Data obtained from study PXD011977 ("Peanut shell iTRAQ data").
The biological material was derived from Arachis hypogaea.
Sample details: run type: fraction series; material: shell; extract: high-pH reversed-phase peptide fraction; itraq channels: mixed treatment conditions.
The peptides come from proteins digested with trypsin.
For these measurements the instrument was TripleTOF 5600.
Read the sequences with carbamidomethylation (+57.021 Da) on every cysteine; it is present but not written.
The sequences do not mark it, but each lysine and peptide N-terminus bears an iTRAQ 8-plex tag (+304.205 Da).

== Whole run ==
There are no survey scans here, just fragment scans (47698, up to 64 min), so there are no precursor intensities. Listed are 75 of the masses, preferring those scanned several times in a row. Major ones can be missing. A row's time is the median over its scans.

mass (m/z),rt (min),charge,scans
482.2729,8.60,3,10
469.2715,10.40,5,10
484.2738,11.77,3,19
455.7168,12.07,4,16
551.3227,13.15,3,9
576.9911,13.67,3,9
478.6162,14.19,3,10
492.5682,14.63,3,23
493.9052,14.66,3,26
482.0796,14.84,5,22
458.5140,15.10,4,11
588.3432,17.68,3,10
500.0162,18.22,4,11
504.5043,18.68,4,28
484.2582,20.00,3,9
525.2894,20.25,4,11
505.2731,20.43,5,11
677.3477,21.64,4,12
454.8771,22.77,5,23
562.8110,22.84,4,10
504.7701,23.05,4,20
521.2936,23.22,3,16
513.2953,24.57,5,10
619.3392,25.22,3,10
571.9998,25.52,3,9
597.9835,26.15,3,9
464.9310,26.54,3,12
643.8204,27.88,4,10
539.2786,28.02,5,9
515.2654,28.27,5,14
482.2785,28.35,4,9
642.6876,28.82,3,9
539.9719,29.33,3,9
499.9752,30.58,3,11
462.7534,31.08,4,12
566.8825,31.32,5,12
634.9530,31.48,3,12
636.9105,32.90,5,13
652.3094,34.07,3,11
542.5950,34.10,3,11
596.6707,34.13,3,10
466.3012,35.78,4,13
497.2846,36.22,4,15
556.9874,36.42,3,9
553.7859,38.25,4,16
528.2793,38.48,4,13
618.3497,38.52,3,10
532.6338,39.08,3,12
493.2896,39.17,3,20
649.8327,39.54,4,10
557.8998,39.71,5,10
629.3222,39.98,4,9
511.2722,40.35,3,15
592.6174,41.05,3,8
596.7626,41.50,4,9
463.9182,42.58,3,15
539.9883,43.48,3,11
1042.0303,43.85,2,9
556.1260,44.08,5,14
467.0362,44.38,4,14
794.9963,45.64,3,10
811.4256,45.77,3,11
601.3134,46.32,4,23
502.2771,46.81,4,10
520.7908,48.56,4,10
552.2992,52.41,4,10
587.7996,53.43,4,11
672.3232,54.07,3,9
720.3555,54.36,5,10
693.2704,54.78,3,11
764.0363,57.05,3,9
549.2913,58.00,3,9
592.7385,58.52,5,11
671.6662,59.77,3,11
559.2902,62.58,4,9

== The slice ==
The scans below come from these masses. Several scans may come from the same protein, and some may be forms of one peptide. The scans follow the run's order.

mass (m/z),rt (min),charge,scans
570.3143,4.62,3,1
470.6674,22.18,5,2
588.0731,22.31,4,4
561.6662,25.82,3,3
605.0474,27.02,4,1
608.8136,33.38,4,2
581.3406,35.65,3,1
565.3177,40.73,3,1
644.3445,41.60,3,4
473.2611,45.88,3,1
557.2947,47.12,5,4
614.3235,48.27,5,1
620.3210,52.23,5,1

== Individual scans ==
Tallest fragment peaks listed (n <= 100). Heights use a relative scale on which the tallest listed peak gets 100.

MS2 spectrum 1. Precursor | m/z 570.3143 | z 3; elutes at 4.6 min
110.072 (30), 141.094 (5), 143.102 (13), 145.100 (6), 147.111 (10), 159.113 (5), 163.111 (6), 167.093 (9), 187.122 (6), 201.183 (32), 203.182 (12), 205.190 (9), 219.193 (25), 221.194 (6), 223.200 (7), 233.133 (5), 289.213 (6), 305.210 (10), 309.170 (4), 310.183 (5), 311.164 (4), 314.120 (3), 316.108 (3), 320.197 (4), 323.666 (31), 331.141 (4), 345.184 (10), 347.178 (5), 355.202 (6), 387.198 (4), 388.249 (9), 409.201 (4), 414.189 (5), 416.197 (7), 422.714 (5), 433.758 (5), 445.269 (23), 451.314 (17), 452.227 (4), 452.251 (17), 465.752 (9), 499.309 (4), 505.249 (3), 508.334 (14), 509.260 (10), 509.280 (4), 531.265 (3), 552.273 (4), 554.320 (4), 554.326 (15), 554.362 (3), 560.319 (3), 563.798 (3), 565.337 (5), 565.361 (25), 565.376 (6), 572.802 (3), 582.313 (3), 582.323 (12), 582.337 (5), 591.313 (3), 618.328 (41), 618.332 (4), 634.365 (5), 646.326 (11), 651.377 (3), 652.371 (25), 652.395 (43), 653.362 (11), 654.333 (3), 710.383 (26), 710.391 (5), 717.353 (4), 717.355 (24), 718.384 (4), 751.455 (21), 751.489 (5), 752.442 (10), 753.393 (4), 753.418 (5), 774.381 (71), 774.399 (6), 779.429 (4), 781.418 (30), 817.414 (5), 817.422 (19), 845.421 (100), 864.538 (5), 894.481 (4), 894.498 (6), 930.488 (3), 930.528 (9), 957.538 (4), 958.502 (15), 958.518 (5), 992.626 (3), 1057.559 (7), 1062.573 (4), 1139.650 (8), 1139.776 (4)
What each peak is:
mz,ion
451.314,y1
508.334,y2
565.361,y3
652.395,y4
751.455,y5
864.538,y6
452.251,b1
509.260,b2
646.326,b3
323.666,b3 2+
717.355,b4
774.381,b5
845.421,b6
958.502,b7
1057.559,b8
572.802,b9 2+
634.365,y4-H2O
445.269,b2-CH4SO
582.323,b3-CH4SO
653.362,b4-CH4SO
710.383,b5-CH4SO
781.418,b6-CH4SO
894.498,b7-CH4SO
563.798,b9-H2O 2+
618.332,a3
817.422,a6
110.072,imm H
305.210,intact tag
Ranking: {"M[Oxidation]GHAGAIVSGGK": 0.99}
Protein: Succinate--CoA ligase [ADP-forming] subunit alpha, mitochondrial (Ahy_B05g074385, A0A444YYS4)

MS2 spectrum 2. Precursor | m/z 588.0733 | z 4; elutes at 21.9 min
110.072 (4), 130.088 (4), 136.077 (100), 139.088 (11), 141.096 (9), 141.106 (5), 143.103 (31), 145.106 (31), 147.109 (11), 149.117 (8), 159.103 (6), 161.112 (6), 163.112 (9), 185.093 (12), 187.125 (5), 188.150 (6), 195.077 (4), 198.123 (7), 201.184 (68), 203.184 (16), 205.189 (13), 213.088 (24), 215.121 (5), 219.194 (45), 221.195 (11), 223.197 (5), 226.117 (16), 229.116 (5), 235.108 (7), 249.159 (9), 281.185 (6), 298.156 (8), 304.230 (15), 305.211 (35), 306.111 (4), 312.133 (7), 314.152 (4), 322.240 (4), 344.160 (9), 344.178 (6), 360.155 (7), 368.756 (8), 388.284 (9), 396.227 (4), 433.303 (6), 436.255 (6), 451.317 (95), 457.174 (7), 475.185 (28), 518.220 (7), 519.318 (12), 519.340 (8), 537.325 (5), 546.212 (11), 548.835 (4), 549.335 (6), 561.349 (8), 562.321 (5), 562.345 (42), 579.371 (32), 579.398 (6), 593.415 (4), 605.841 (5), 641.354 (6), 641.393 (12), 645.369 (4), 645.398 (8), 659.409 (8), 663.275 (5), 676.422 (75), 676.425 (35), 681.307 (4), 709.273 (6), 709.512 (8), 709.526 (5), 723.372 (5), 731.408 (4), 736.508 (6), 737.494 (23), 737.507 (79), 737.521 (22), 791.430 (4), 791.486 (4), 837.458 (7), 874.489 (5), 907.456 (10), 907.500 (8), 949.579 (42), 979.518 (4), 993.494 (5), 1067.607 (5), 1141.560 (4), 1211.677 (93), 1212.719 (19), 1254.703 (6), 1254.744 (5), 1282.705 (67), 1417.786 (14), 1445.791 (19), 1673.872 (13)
What each peak is:
mz,ion
451.317,y1
579.371,y2
676.425,y3
791.430,y4
396.227,y4 2+
1067.607,y6
737.507,b1
949.579,b3
548.835,b4 2+
1211.677,b5
1282.705,b6
1445.791,b7
723.372,b7 2+
1673.872,b9
837.458,b9 2+
433.303,y1-H2O
562.345,y2-NH3
659.409,y3-NH3
709.512,a1
1254.703,a6
1417.786,a7
185.093,internal PD-CO
198.123,internal PQ-CO
213.088,internal PD
226.117,internal PQ
229.116,internal ID
235.108,internal AY
360.155,internal PDF
475.185,internal PDFD
546.212,internal PDFDA
709.273,internal PDFDAY
136.077,imm Y
305.211,intact tag
Ranking: {"KPDFDAYIDPQK": 0.99}
Protein: Phosphoribulokinase (Ahy_Scaffold1g107368, A0A444WVJ5)

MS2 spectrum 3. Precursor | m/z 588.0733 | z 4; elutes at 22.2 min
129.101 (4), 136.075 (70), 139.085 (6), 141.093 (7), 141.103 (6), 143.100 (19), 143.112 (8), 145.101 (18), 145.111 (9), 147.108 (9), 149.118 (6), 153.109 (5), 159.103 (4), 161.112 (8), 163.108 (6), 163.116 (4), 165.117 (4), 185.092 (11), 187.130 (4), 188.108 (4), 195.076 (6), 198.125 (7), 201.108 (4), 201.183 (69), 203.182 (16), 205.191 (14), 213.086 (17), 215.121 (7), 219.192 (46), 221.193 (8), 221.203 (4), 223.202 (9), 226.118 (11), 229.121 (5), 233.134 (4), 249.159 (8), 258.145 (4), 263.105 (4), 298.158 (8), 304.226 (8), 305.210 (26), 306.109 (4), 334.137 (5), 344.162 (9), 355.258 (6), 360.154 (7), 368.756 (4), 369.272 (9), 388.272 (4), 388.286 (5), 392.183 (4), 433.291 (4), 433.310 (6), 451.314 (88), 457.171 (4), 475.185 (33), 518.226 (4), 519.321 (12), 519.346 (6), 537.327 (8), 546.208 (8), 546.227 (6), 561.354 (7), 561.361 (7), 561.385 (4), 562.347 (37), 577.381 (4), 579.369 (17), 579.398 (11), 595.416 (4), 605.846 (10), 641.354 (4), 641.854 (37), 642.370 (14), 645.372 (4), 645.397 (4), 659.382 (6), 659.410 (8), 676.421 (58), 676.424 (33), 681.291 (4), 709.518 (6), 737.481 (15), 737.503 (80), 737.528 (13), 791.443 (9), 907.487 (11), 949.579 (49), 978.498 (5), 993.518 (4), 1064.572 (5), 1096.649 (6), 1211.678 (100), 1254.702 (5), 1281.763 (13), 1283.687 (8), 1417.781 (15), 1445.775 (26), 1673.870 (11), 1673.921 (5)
Same precursor as scan 2 and at about the same time. Recurring here: that scan's b3, b5, b7, b9, y1, y2, y3 and y4.
What each peak is:
mz,ion
451.314,y1
579.369,y2
676.424,y3
791.443,y4
737.503,b1
949.579,b3
1096.649,b4
1211.678,b5
641.854,b6 2+
1445.775,b7
1673.870,b9
433.310,y1-H2O
561.361,y2-H2O
562.347,y2-NH3
709.518,a1
1417.781,a7
185.092,internal PD-CO
198.125,internal PQ-CO
213.086,internal PD
226.118,internal PQ
263.105,internal DF
334.137,internal FDA
360.154,internal PDF
392.183,internal YID
475.185,internal PDFD
546.208,internal PDFDA
136.075,imm Y
305.210,intact tag
Ranking: {"KPDFDAYIDPQK": 0.99}
Protein: Phosphoribulokinase (Ahy_Scaffold1g107368, A0A444WVJ5)

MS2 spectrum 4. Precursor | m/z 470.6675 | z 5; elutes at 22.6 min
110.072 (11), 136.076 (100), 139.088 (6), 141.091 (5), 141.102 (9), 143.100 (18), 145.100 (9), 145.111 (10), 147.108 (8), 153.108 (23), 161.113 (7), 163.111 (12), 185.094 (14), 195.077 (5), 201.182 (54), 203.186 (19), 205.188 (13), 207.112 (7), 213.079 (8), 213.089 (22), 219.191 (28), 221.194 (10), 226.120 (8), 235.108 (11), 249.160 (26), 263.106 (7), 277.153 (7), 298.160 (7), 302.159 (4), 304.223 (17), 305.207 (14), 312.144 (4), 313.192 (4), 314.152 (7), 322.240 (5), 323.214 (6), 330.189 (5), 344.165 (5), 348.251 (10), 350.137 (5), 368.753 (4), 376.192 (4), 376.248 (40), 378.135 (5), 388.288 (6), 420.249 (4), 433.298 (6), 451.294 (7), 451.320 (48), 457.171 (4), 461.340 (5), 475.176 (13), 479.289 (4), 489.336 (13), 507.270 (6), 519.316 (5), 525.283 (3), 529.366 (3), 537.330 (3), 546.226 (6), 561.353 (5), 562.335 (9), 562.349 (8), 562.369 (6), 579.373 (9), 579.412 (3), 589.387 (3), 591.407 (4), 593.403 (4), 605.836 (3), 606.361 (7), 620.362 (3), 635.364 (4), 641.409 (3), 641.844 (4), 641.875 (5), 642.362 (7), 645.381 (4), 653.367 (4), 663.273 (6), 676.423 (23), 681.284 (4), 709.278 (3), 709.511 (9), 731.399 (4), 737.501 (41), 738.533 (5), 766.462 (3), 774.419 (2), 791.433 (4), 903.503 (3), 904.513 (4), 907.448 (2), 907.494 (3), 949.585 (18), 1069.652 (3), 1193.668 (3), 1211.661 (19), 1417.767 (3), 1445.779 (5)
Same neutral mass as scan 2, in a different charge state. The peaks in common include that scan's b1, b3, b5, b7, y1, y2, y3 and y4.
What each peak is:
mz,ion
451.320,y1
579.373,y2
676.423,y3
791.433,y4
904.513,y5
737.501,b1
949.585,b3
1211.661,b5
606.361,b5 2+
641.875,b6 2+
1445.779,b7
433.298,y1-H2O
562.349,y2-NH3
774.419,y4-NH3
525.283,y6-H2O 2+
1193.668,b5-H2O
709.511,a1
1417.767,a7
350.137,internal DAY
475.176,internal PDFD
709.278,internal PDFDAY
136.076,imm Y
305.207,intact tag
Ranking: {"KPDFDAYIDPQK": 0.99}
Protein: Phosphoribulokinase (Ahy_Scaffold1g107368, A0A444WVJ5)

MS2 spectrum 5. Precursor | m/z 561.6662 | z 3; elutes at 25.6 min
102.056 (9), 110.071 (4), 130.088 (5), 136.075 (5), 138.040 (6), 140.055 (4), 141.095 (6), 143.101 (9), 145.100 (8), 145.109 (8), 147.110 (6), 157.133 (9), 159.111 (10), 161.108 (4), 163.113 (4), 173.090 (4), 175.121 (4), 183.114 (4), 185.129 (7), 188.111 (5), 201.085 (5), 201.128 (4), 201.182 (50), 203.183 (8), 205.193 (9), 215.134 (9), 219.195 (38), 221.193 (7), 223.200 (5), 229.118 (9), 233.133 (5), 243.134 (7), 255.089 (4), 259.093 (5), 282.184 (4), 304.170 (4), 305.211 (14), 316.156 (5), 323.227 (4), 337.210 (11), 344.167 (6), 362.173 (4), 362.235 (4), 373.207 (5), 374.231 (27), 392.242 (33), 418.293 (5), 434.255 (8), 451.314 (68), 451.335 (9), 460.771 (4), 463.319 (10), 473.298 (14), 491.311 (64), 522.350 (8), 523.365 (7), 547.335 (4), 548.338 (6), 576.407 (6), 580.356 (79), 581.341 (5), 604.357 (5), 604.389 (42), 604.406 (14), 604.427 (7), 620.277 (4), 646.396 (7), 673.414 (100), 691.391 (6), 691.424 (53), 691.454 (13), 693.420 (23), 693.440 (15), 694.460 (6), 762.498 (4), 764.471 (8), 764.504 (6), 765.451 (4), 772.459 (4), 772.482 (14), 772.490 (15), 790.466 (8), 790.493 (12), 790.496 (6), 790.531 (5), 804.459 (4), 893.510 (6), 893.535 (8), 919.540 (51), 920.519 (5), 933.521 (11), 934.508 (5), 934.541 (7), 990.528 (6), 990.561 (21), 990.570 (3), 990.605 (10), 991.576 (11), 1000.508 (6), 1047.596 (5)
What each peak is:
mz,ion
451.314,y1
580.356,y2
693.440,y3
764.471,y4
893.535,y5
646.396,y9 2+
392.242,b1
491.311,b2
604.389,b3
691.424,b4
790.496,b5
919.540,b6
990.570,b7
374.231,y4-NH3 2+
473.298,b2-H2O
673.414,b4-H2O
772.490,b5-H2O
463.319,a2
576.407,a3
762.498,a5
157.133,internal AL-CO
173.090,internal EA-CO
185.129,internal AL
201.085,internal EA
215.134,internal LE-CO
229.118,internal VE
243.134,internal LE
102.056,imm E
305.211,intact tag
Ranking: {"SVLSVEALEK": 0.99}
Protein: Protein TIC 40, chloroplastic (Ahy_A01g004188, A0A445EVK2)

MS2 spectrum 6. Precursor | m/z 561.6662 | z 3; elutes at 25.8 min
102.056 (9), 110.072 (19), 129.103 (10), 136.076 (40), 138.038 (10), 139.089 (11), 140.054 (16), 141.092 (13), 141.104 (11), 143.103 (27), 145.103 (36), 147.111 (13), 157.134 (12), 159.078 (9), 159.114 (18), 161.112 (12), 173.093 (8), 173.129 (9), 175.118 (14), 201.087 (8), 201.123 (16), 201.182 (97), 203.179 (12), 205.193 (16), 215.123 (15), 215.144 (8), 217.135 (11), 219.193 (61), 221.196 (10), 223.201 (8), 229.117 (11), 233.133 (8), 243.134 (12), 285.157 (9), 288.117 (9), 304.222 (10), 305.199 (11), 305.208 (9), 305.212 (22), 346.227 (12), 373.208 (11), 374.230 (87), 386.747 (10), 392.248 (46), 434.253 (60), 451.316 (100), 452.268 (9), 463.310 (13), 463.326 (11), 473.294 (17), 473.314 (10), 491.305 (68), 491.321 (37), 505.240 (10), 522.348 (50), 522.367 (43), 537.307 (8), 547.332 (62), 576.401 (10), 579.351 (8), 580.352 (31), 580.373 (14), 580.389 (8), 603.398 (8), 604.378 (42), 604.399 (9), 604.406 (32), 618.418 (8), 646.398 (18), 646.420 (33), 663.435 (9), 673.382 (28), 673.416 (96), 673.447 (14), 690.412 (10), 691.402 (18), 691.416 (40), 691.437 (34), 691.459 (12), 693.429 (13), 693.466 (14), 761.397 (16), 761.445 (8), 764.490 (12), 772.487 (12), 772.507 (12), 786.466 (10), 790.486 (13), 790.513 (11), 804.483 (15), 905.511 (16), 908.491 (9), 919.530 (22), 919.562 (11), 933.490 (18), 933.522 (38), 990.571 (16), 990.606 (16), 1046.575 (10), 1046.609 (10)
Same precursor as scan 5 and at about the same time. Shared peaks include scan 5's b4, b5, b6, b7, y1, y2, y3 and y9 2+.
What each peak is:
mz,ion
451.316,y1
580.352,y2
693.429,y3
764.490,y4
646.398,y9 2+
392.248,b1
491.321,b2
604.399,b3
691.437,b4
790.486,b5
919.530,b6
990.571,b7
374.230,y4-NH3 2+
473.294,b2-H2O
673.416,b4-H2O
772.487,b5-H2O
463.326,a2
576.401,a3
663.435,a4
102.056,imm E
305.212,intact tag
Ranking: {"SVLSVEALEK": 0.99}
Protein: Protein TIC 40, chloroplastic (Ahy_A01g004188, A0A445EVK2)

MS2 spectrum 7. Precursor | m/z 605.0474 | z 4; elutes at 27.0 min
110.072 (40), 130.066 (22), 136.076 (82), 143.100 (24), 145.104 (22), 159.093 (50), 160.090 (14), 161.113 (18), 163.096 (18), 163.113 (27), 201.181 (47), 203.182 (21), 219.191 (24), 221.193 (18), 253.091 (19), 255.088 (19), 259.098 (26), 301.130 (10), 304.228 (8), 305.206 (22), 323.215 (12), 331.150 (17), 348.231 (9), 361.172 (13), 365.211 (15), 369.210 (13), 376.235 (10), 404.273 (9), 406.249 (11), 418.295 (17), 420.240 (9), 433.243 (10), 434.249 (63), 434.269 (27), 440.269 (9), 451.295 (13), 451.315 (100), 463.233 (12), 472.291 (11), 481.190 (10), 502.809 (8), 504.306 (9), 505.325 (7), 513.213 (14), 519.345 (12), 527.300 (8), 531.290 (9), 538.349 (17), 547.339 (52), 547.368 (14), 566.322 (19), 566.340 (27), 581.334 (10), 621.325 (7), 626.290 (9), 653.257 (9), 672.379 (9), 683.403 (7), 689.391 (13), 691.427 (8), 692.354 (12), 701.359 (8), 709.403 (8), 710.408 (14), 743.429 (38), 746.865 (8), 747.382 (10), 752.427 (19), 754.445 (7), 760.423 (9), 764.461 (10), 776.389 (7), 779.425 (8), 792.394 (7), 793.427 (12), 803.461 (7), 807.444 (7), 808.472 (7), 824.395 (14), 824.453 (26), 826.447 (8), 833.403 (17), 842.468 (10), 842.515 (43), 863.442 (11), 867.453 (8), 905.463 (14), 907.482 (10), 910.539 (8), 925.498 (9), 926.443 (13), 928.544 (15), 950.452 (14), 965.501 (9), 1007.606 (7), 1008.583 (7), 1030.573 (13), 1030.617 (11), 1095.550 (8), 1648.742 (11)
What each peak is:
mz,ion
451.315,y1
566.340,y2
752.427,y3
867.453,y4
1095.550,y6
746.865,y9 2+
434.249,b1
547.339,b2
710.408,b3
824.453,b4
925.498,b5
833.403,b11 2+
926.443,b12 2+
807.444,b4-NH3
907.482,b5-H2O
1648.742,b11-NH3
824.395,b11-H2O 2+
406.249,a1
519.345,a2
513.213,internal PYHD
626.290,internal PYHDI
110.072,imm H
136.076,imm Y
159.093,imm W
305.206,intact tag
Ranking: {"ELYNTPYHDIDWDK": 0.99}
Protein: Terpene cyclase/mutase family member (Ahy_B10g102393, A0A444X1S1)

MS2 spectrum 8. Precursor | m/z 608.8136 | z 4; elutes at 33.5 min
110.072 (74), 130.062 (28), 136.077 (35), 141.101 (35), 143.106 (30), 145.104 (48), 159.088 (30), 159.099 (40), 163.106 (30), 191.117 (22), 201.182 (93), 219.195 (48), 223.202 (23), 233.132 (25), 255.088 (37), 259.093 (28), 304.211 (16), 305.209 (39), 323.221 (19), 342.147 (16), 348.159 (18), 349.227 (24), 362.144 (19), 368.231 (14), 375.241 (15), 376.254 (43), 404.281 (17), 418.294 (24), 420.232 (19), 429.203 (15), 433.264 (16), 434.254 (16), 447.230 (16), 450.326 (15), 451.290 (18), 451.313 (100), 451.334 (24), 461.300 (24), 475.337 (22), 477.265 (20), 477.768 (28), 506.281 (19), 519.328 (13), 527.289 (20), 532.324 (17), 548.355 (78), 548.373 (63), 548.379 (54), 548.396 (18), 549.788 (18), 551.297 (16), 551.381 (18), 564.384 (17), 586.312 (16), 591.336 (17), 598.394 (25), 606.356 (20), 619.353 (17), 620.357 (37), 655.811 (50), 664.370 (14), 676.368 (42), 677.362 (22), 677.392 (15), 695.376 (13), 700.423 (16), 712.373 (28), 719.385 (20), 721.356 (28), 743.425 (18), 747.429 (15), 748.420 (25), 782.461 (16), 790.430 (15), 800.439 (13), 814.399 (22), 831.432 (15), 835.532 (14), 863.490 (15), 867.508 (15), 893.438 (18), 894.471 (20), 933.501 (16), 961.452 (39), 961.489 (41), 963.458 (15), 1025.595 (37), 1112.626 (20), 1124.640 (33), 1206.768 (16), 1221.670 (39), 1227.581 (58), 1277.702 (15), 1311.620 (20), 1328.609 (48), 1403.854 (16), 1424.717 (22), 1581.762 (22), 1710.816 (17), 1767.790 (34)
What each peak is:
mz,ion
451.313,y1
548.373,y2
376.254,b1
433.264,b2
814.399,b5
961.489,b6
549.788,b7 2+
1227.581,b8
1328.609,b9
721.356,b10 2+
893.438,b13 2+
655.811,b9-H2O 2+
712.373,b10-H2O 2+
1710.816,b12-H2O
1767.790,b13-H2O
110.072,imm H
136.077,imm Y
305.209,intact tag
Ranking: {"AGMSYFHETIWTGVPK": 0.99}
Protein: phosphoenolpyruvate carboxylase (Ahy_A03g014768, A0A445DYI0)

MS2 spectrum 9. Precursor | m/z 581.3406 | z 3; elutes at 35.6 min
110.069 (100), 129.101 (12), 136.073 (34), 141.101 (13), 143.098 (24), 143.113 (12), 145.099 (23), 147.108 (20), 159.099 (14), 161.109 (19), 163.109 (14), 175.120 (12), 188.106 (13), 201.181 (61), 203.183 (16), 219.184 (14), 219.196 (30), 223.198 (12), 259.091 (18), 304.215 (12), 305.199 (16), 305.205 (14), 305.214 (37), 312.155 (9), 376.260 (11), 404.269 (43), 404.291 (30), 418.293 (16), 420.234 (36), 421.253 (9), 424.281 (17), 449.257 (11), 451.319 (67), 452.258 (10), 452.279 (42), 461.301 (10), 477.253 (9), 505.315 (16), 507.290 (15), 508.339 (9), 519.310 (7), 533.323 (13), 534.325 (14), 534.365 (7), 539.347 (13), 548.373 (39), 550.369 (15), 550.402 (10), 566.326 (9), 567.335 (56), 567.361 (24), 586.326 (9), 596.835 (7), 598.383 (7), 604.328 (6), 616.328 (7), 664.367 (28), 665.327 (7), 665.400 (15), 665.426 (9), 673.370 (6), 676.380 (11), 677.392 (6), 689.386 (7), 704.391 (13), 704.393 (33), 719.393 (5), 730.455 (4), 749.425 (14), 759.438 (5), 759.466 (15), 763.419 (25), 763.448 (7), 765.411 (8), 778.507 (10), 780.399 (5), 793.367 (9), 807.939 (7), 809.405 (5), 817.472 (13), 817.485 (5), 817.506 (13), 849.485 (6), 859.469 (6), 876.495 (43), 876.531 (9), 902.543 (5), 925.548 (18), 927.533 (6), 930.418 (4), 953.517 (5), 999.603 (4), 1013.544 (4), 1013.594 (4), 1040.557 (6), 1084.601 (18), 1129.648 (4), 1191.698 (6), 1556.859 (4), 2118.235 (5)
What each peak is:
mz,ion
451.319,y1
550.402,y2
665.426,y3
778.507,y4
925.548,y5
404.291,b1
567.335,b2
704.393,b3
817.485,b4
596.835,b7 2+
539.347,a2
110.069,imm H
136.073,imm Y
305.214,intact tag
Ranking: {"VYHLFLDVK": 0.99}
Protein: RuvB-like helicase (Ahy_B07g088865, A0A444YFM1)

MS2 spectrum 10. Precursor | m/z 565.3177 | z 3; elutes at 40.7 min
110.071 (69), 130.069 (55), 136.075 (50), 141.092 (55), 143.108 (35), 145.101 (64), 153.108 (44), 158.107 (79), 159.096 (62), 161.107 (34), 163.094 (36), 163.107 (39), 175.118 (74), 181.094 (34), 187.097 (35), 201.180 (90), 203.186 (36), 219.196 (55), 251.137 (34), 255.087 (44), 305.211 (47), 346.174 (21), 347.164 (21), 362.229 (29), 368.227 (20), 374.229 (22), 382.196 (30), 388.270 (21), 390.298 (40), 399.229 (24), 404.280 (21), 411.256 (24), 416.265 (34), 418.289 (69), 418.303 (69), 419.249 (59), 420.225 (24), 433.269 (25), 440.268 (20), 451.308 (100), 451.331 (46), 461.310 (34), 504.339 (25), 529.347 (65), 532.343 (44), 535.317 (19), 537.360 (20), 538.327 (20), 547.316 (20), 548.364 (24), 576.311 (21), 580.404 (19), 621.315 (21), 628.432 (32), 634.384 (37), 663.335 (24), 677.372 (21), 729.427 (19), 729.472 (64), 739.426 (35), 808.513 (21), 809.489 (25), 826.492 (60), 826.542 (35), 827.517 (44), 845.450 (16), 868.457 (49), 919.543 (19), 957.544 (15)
What each peak is:
mz,ion
175.118,y1
416.265,y3
529.347,y4
628.432,y5
729.472,y6
826.492,y7
418.303,b1
739.426,b4
868.457,b5
399.229,y3-NH3
808.513,y7-H2O
809.489,y7-NH3
634.384,b3-H2O
390.298,a1
537.360,a2
411.256,internal PTVL
305.211,intact tag
Ranking: {"IFSSEPTVLQLR": 0.99}
Protein: Serine/threonine-protein phosphatase (Ahy_B03g067224, A0A445A6G8)

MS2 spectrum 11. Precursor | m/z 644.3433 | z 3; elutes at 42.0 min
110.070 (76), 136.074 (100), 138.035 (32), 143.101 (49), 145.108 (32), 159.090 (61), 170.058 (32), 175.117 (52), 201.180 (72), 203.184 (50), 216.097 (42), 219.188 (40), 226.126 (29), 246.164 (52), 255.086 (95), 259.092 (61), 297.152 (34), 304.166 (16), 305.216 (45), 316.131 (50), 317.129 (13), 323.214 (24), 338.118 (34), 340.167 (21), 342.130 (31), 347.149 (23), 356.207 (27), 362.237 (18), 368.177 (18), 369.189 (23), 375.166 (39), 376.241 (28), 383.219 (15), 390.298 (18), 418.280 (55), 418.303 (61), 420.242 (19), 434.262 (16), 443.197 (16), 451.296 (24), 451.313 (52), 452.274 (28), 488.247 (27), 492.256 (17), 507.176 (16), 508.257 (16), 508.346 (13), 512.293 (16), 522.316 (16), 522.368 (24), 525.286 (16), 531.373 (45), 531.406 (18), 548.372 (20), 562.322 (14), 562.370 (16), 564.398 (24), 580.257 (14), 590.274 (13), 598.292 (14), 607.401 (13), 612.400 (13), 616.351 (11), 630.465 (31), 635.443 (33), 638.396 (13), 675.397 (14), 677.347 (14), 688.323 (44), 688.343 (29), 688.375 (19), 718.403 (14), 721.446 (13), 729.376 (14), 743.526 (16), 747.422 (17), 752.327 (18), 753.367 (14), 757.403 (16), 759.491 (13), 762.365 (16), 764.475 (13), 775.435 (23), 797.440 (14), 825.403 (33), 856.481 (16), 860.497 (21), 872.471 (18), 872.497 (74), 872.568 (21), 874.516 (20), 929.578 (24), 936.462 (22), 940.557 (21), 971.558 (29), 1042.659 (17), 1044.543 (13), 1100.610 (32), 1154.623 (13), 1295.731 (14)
What each peak is:
mz,ion
175.117,y1
246.164,y2
508.257,y4
752.327,y6
757.403,y13 2+
418.303,b1
531.373,b2
630.465,b3
743.526,b4
872.568,b5
929.578,b6
1042.659,b7
688.343,y6-CH4SO
825.403,y7-CH4SO
390.298,a1
110.070,imm H
Ranking: {"ILVIEGLHPM[Oxidation]FDAR": 0.99}
Protein: Phosphoribulokinase (Ahy_Scaffold1g107368, A0A444WVJ5)

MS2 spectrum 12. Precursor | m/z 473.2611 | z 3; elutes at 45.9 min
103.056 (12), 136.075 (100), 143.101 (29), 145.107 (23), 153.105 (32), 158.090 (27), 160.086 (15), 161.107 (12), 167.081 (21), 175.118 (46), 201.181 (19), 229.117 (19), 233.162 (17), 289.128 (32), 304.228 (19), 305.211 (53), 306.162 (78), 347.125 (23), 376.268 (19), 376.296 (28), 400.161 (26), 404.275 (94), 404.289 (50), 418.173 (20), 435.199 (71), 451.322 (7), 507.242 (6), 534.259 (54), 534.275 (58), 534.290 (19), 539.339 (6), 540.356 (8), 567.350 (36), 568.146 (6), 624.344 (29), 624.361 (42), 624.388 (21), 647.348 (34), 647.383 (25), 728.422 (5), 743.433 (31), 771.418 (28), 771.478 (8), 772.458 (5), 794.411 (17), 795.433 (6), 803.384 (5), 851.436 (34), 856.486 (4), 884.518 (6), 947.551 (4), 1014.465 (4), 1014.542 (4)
What each peak is:
mz,ion
175.118,y1
306.162,y2
435.199,y3
534.275,y4
647.348,y5
794.411,y6
851.436,y7
1014.542,y8
404.275,b1
567.350,b2
624.361,b3
771.418,b4
884.518,b5
158.090,y1-NH3
289.128,y2-NH3
418.173,y3-NH3
376.296,a1
539.339,a2
743.433,a4
229.117,internal VE
136.075,imm Y
305.211,intact tag
Ranking: {"VYGFIVEMR": 0.99}
Protein: Glutathione S-transferase (Ahy_B08g091686, A0A444Y2J0)

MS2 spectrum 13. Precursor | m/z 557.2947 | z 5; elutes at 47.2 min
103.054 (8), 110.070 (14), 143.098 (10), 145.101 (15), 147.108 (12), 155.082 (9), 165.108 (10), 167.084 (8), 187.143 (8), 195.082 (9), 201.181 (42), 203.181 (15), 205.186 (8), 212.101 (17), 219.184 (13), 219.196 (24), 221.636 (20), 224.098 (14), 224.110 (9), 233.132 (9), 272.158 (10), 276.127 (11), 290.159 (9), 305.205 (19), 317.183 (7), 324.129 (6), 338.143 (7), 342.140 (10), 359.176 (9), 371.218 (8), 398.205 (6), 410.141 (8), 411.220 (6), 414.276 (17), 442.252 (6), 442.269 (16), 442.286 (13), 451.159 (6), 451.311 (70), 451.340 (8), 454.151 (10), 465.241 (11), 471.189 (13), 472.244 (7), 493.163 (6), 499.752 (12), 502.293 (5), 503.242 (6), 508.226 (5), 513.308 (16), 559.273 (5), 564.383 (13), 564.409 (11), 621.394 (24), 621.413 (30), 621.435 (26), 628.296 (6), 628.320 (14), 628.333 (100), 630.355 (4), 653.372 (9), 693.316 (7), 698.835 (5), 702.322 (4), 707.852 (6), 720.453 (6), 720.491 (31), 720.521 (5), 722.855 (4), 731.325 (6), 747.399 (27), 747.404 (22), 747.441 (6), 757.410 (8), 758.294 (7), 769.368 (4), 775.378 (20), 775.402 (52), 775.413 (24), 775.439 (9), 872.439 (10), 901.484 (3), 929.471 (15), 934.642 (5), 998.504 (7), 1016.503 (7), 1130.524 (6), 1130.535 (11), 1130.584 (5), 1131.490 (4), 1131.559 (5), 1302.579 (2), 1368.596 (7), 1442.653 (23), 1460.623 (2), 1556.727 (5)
What each peak is:
mz,ion
451.311,y1
564.409,y2
621.413,y3
720.491,y4
934.642,y6
442.269,b1
221.636,b1 2+
513.308,b2
628.333,b3
775.402,b4
872.439,b5
929.471,b6
465.241,b6 2+
1016.503,b7
1130.535,b8
1302.579,b10
702.322,b11 2+
1460.623,b12
757.410,b4-H2O
998.504,b7-H2O
499.752,b7-H2O 2+
693.316,b11-H2O 2+
1442.653,b12-H2O
1556.727,b13-NH3
414.276,a1
747.404,a4
901.484,a6
155.082,internal PG
272.158,internal TGL
110.070,imm H
305.205,intact tag
Ranking: {"HADFPGSNN[Deamidated]GTGLFQTIVGLK": 0.85, "HADFPGSN[Deamidated]NGTGLFQTIVGLK": 0.05}
The fragments leave the site open.
Protein: Phosphoribulokinase (Ahy_Scaffold1g107368, A0A444WVJ5)

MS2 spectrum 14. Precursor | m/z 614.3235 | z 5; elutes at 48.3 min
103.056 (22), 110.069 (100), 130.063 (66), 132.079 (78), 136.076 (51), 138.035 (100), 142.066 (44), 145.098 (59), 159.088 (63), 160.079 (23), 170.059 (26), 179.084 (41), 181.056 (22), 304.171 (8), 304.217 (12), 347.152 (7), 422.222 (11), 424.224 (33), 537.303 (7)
What each peak is: no ion series assigned
Ranking: none found

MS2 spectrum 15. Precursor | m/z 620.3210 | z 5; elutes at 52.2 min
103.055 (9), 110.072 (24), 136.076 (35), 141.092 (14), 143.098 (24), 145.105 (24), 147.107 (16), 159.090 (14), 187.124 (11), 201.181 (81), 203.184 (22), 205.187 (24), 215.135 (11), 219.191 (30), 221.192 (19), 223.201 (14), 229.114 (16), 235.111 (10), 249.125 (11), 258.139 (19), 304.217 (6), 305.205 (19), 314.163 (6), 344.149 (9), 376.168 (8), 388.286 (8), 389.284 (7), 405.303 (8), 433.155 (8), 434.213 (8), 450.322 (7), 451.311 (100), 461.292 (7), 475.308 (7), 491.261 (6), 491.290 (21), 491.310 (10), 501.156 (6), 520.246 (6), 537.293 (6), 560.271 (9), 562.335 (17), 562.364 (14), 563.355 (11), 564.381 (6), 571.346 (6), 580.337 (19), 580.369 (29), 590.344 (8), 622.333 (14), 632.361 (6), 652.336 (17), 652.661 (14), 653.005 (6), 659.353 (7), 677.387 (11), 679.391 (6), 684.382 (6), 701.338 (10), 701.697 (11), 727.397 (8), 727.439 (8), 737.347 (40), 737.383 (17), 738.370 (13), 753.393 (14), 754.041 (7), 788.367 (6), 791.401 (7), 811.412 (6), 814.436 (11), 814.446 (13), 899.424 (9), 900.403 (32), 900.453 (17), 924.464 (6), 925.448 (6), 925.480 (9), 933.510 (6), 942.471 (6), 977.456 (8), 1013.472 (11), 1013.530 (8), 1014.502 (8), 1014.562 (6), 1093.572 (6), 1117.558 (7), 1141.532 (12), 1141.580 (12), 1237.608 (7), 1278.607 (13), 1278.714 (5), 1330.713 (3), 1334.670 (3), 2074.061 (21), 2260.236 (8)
What each peak is:
mz,ion
451.311,y1
580.369,y2
727.439,y3
491.290,b1
622.333,b2
737.347,b3
900.403,b4
1013.530,b5
1141.580,b6
1278.607,b7
652.336,b10 3+
701.338,b11 3+
753.393,b13 3+
562.364,y2-H2O
563.355,y2-NH3
520.246,internal DYIQ
677.387,internal KED
814.436,internal HKED
110.072,imm H
136.076,imm Y
159.090,imm W
652.661,b10 3+ isotope
653.005,b10 3+ 2nd isotope
Ranking: {"WMDYIQHKEDFVGLFEK": 0.99}
Protein: tRNA-binding domain-containing protein (Ahy_A10g048788, A0A445B5W2)

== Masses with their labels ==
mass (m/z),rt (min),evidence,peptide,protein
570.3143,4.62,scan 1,M[Oxidation]GHAGAIVSGGK,"Succinate--CoA ligase [ADP-forming] subunit alpha, mitochondrial (A0A444YYS4)"
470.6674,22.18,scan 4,KPDFDAYIDPQK,Phosphoribulokinase (A0A444WVJ5)
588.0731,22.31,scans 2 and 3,KPDFDAYIDPQK,Phosphoribulokinase (A0A444WVJ5)
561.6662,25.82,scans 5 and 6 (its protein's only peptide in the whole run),SVLSVEALEK,"Protein TIC 40, chloroplastic (A0A445EVK2) (rests on one peptide)"
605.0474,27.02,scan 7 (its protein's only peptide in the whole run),ELYNTPYHDIDWDK,Terpene cyclase/mutase family member (A0A444X1S1) (rests on one peptide)
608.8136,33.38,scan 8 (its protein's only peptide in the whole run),AGMSYFHETIWTGVPK,phosphoenolpyruvate carboxylase (A0A445DYI0) (rests on one peptide)
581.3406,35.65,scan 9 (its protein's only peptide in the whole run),VYHLFLDVK,RuvB-like helicase (A0A444YFM1) (rests on one peptide)
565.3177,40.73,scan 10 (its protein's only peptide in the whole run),IFSSEPTVLQLR,Serine/threonine-protein phosphatase (A0A445A6G8) (rests on one peptide)
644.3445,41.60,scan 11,ILVIEGLHPM[Oxidation]FDAR,Phosphoribulokinase (A0A444WVJ5)
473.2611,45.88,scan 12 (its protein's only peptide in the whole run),VYGFIVEMR,Glutathione S-transferase (A0A444Y2J0) (rests on one peptide)
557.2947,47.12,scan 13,HADFPGSNN[Deamidated]GTGLFQTIVGLK (site uncertain),Phosphoribulokinase (A0A444WVJ5)
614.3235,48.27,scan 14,unlabelled,-
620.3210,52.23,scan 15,WMDYIQHKEDFVGLFEK,tRNA-binding domain-containing protein (A0A445B5W2)

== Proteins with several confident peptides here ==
- Scans 2, 3, 4, 11 and 13: 3 peptides of Phosphoribulokinase (Ahy_Scaffold1g107368, A0A444WVJ5). These scans cover residues 181-194, 239-250 and 369-389 of its 411 residues.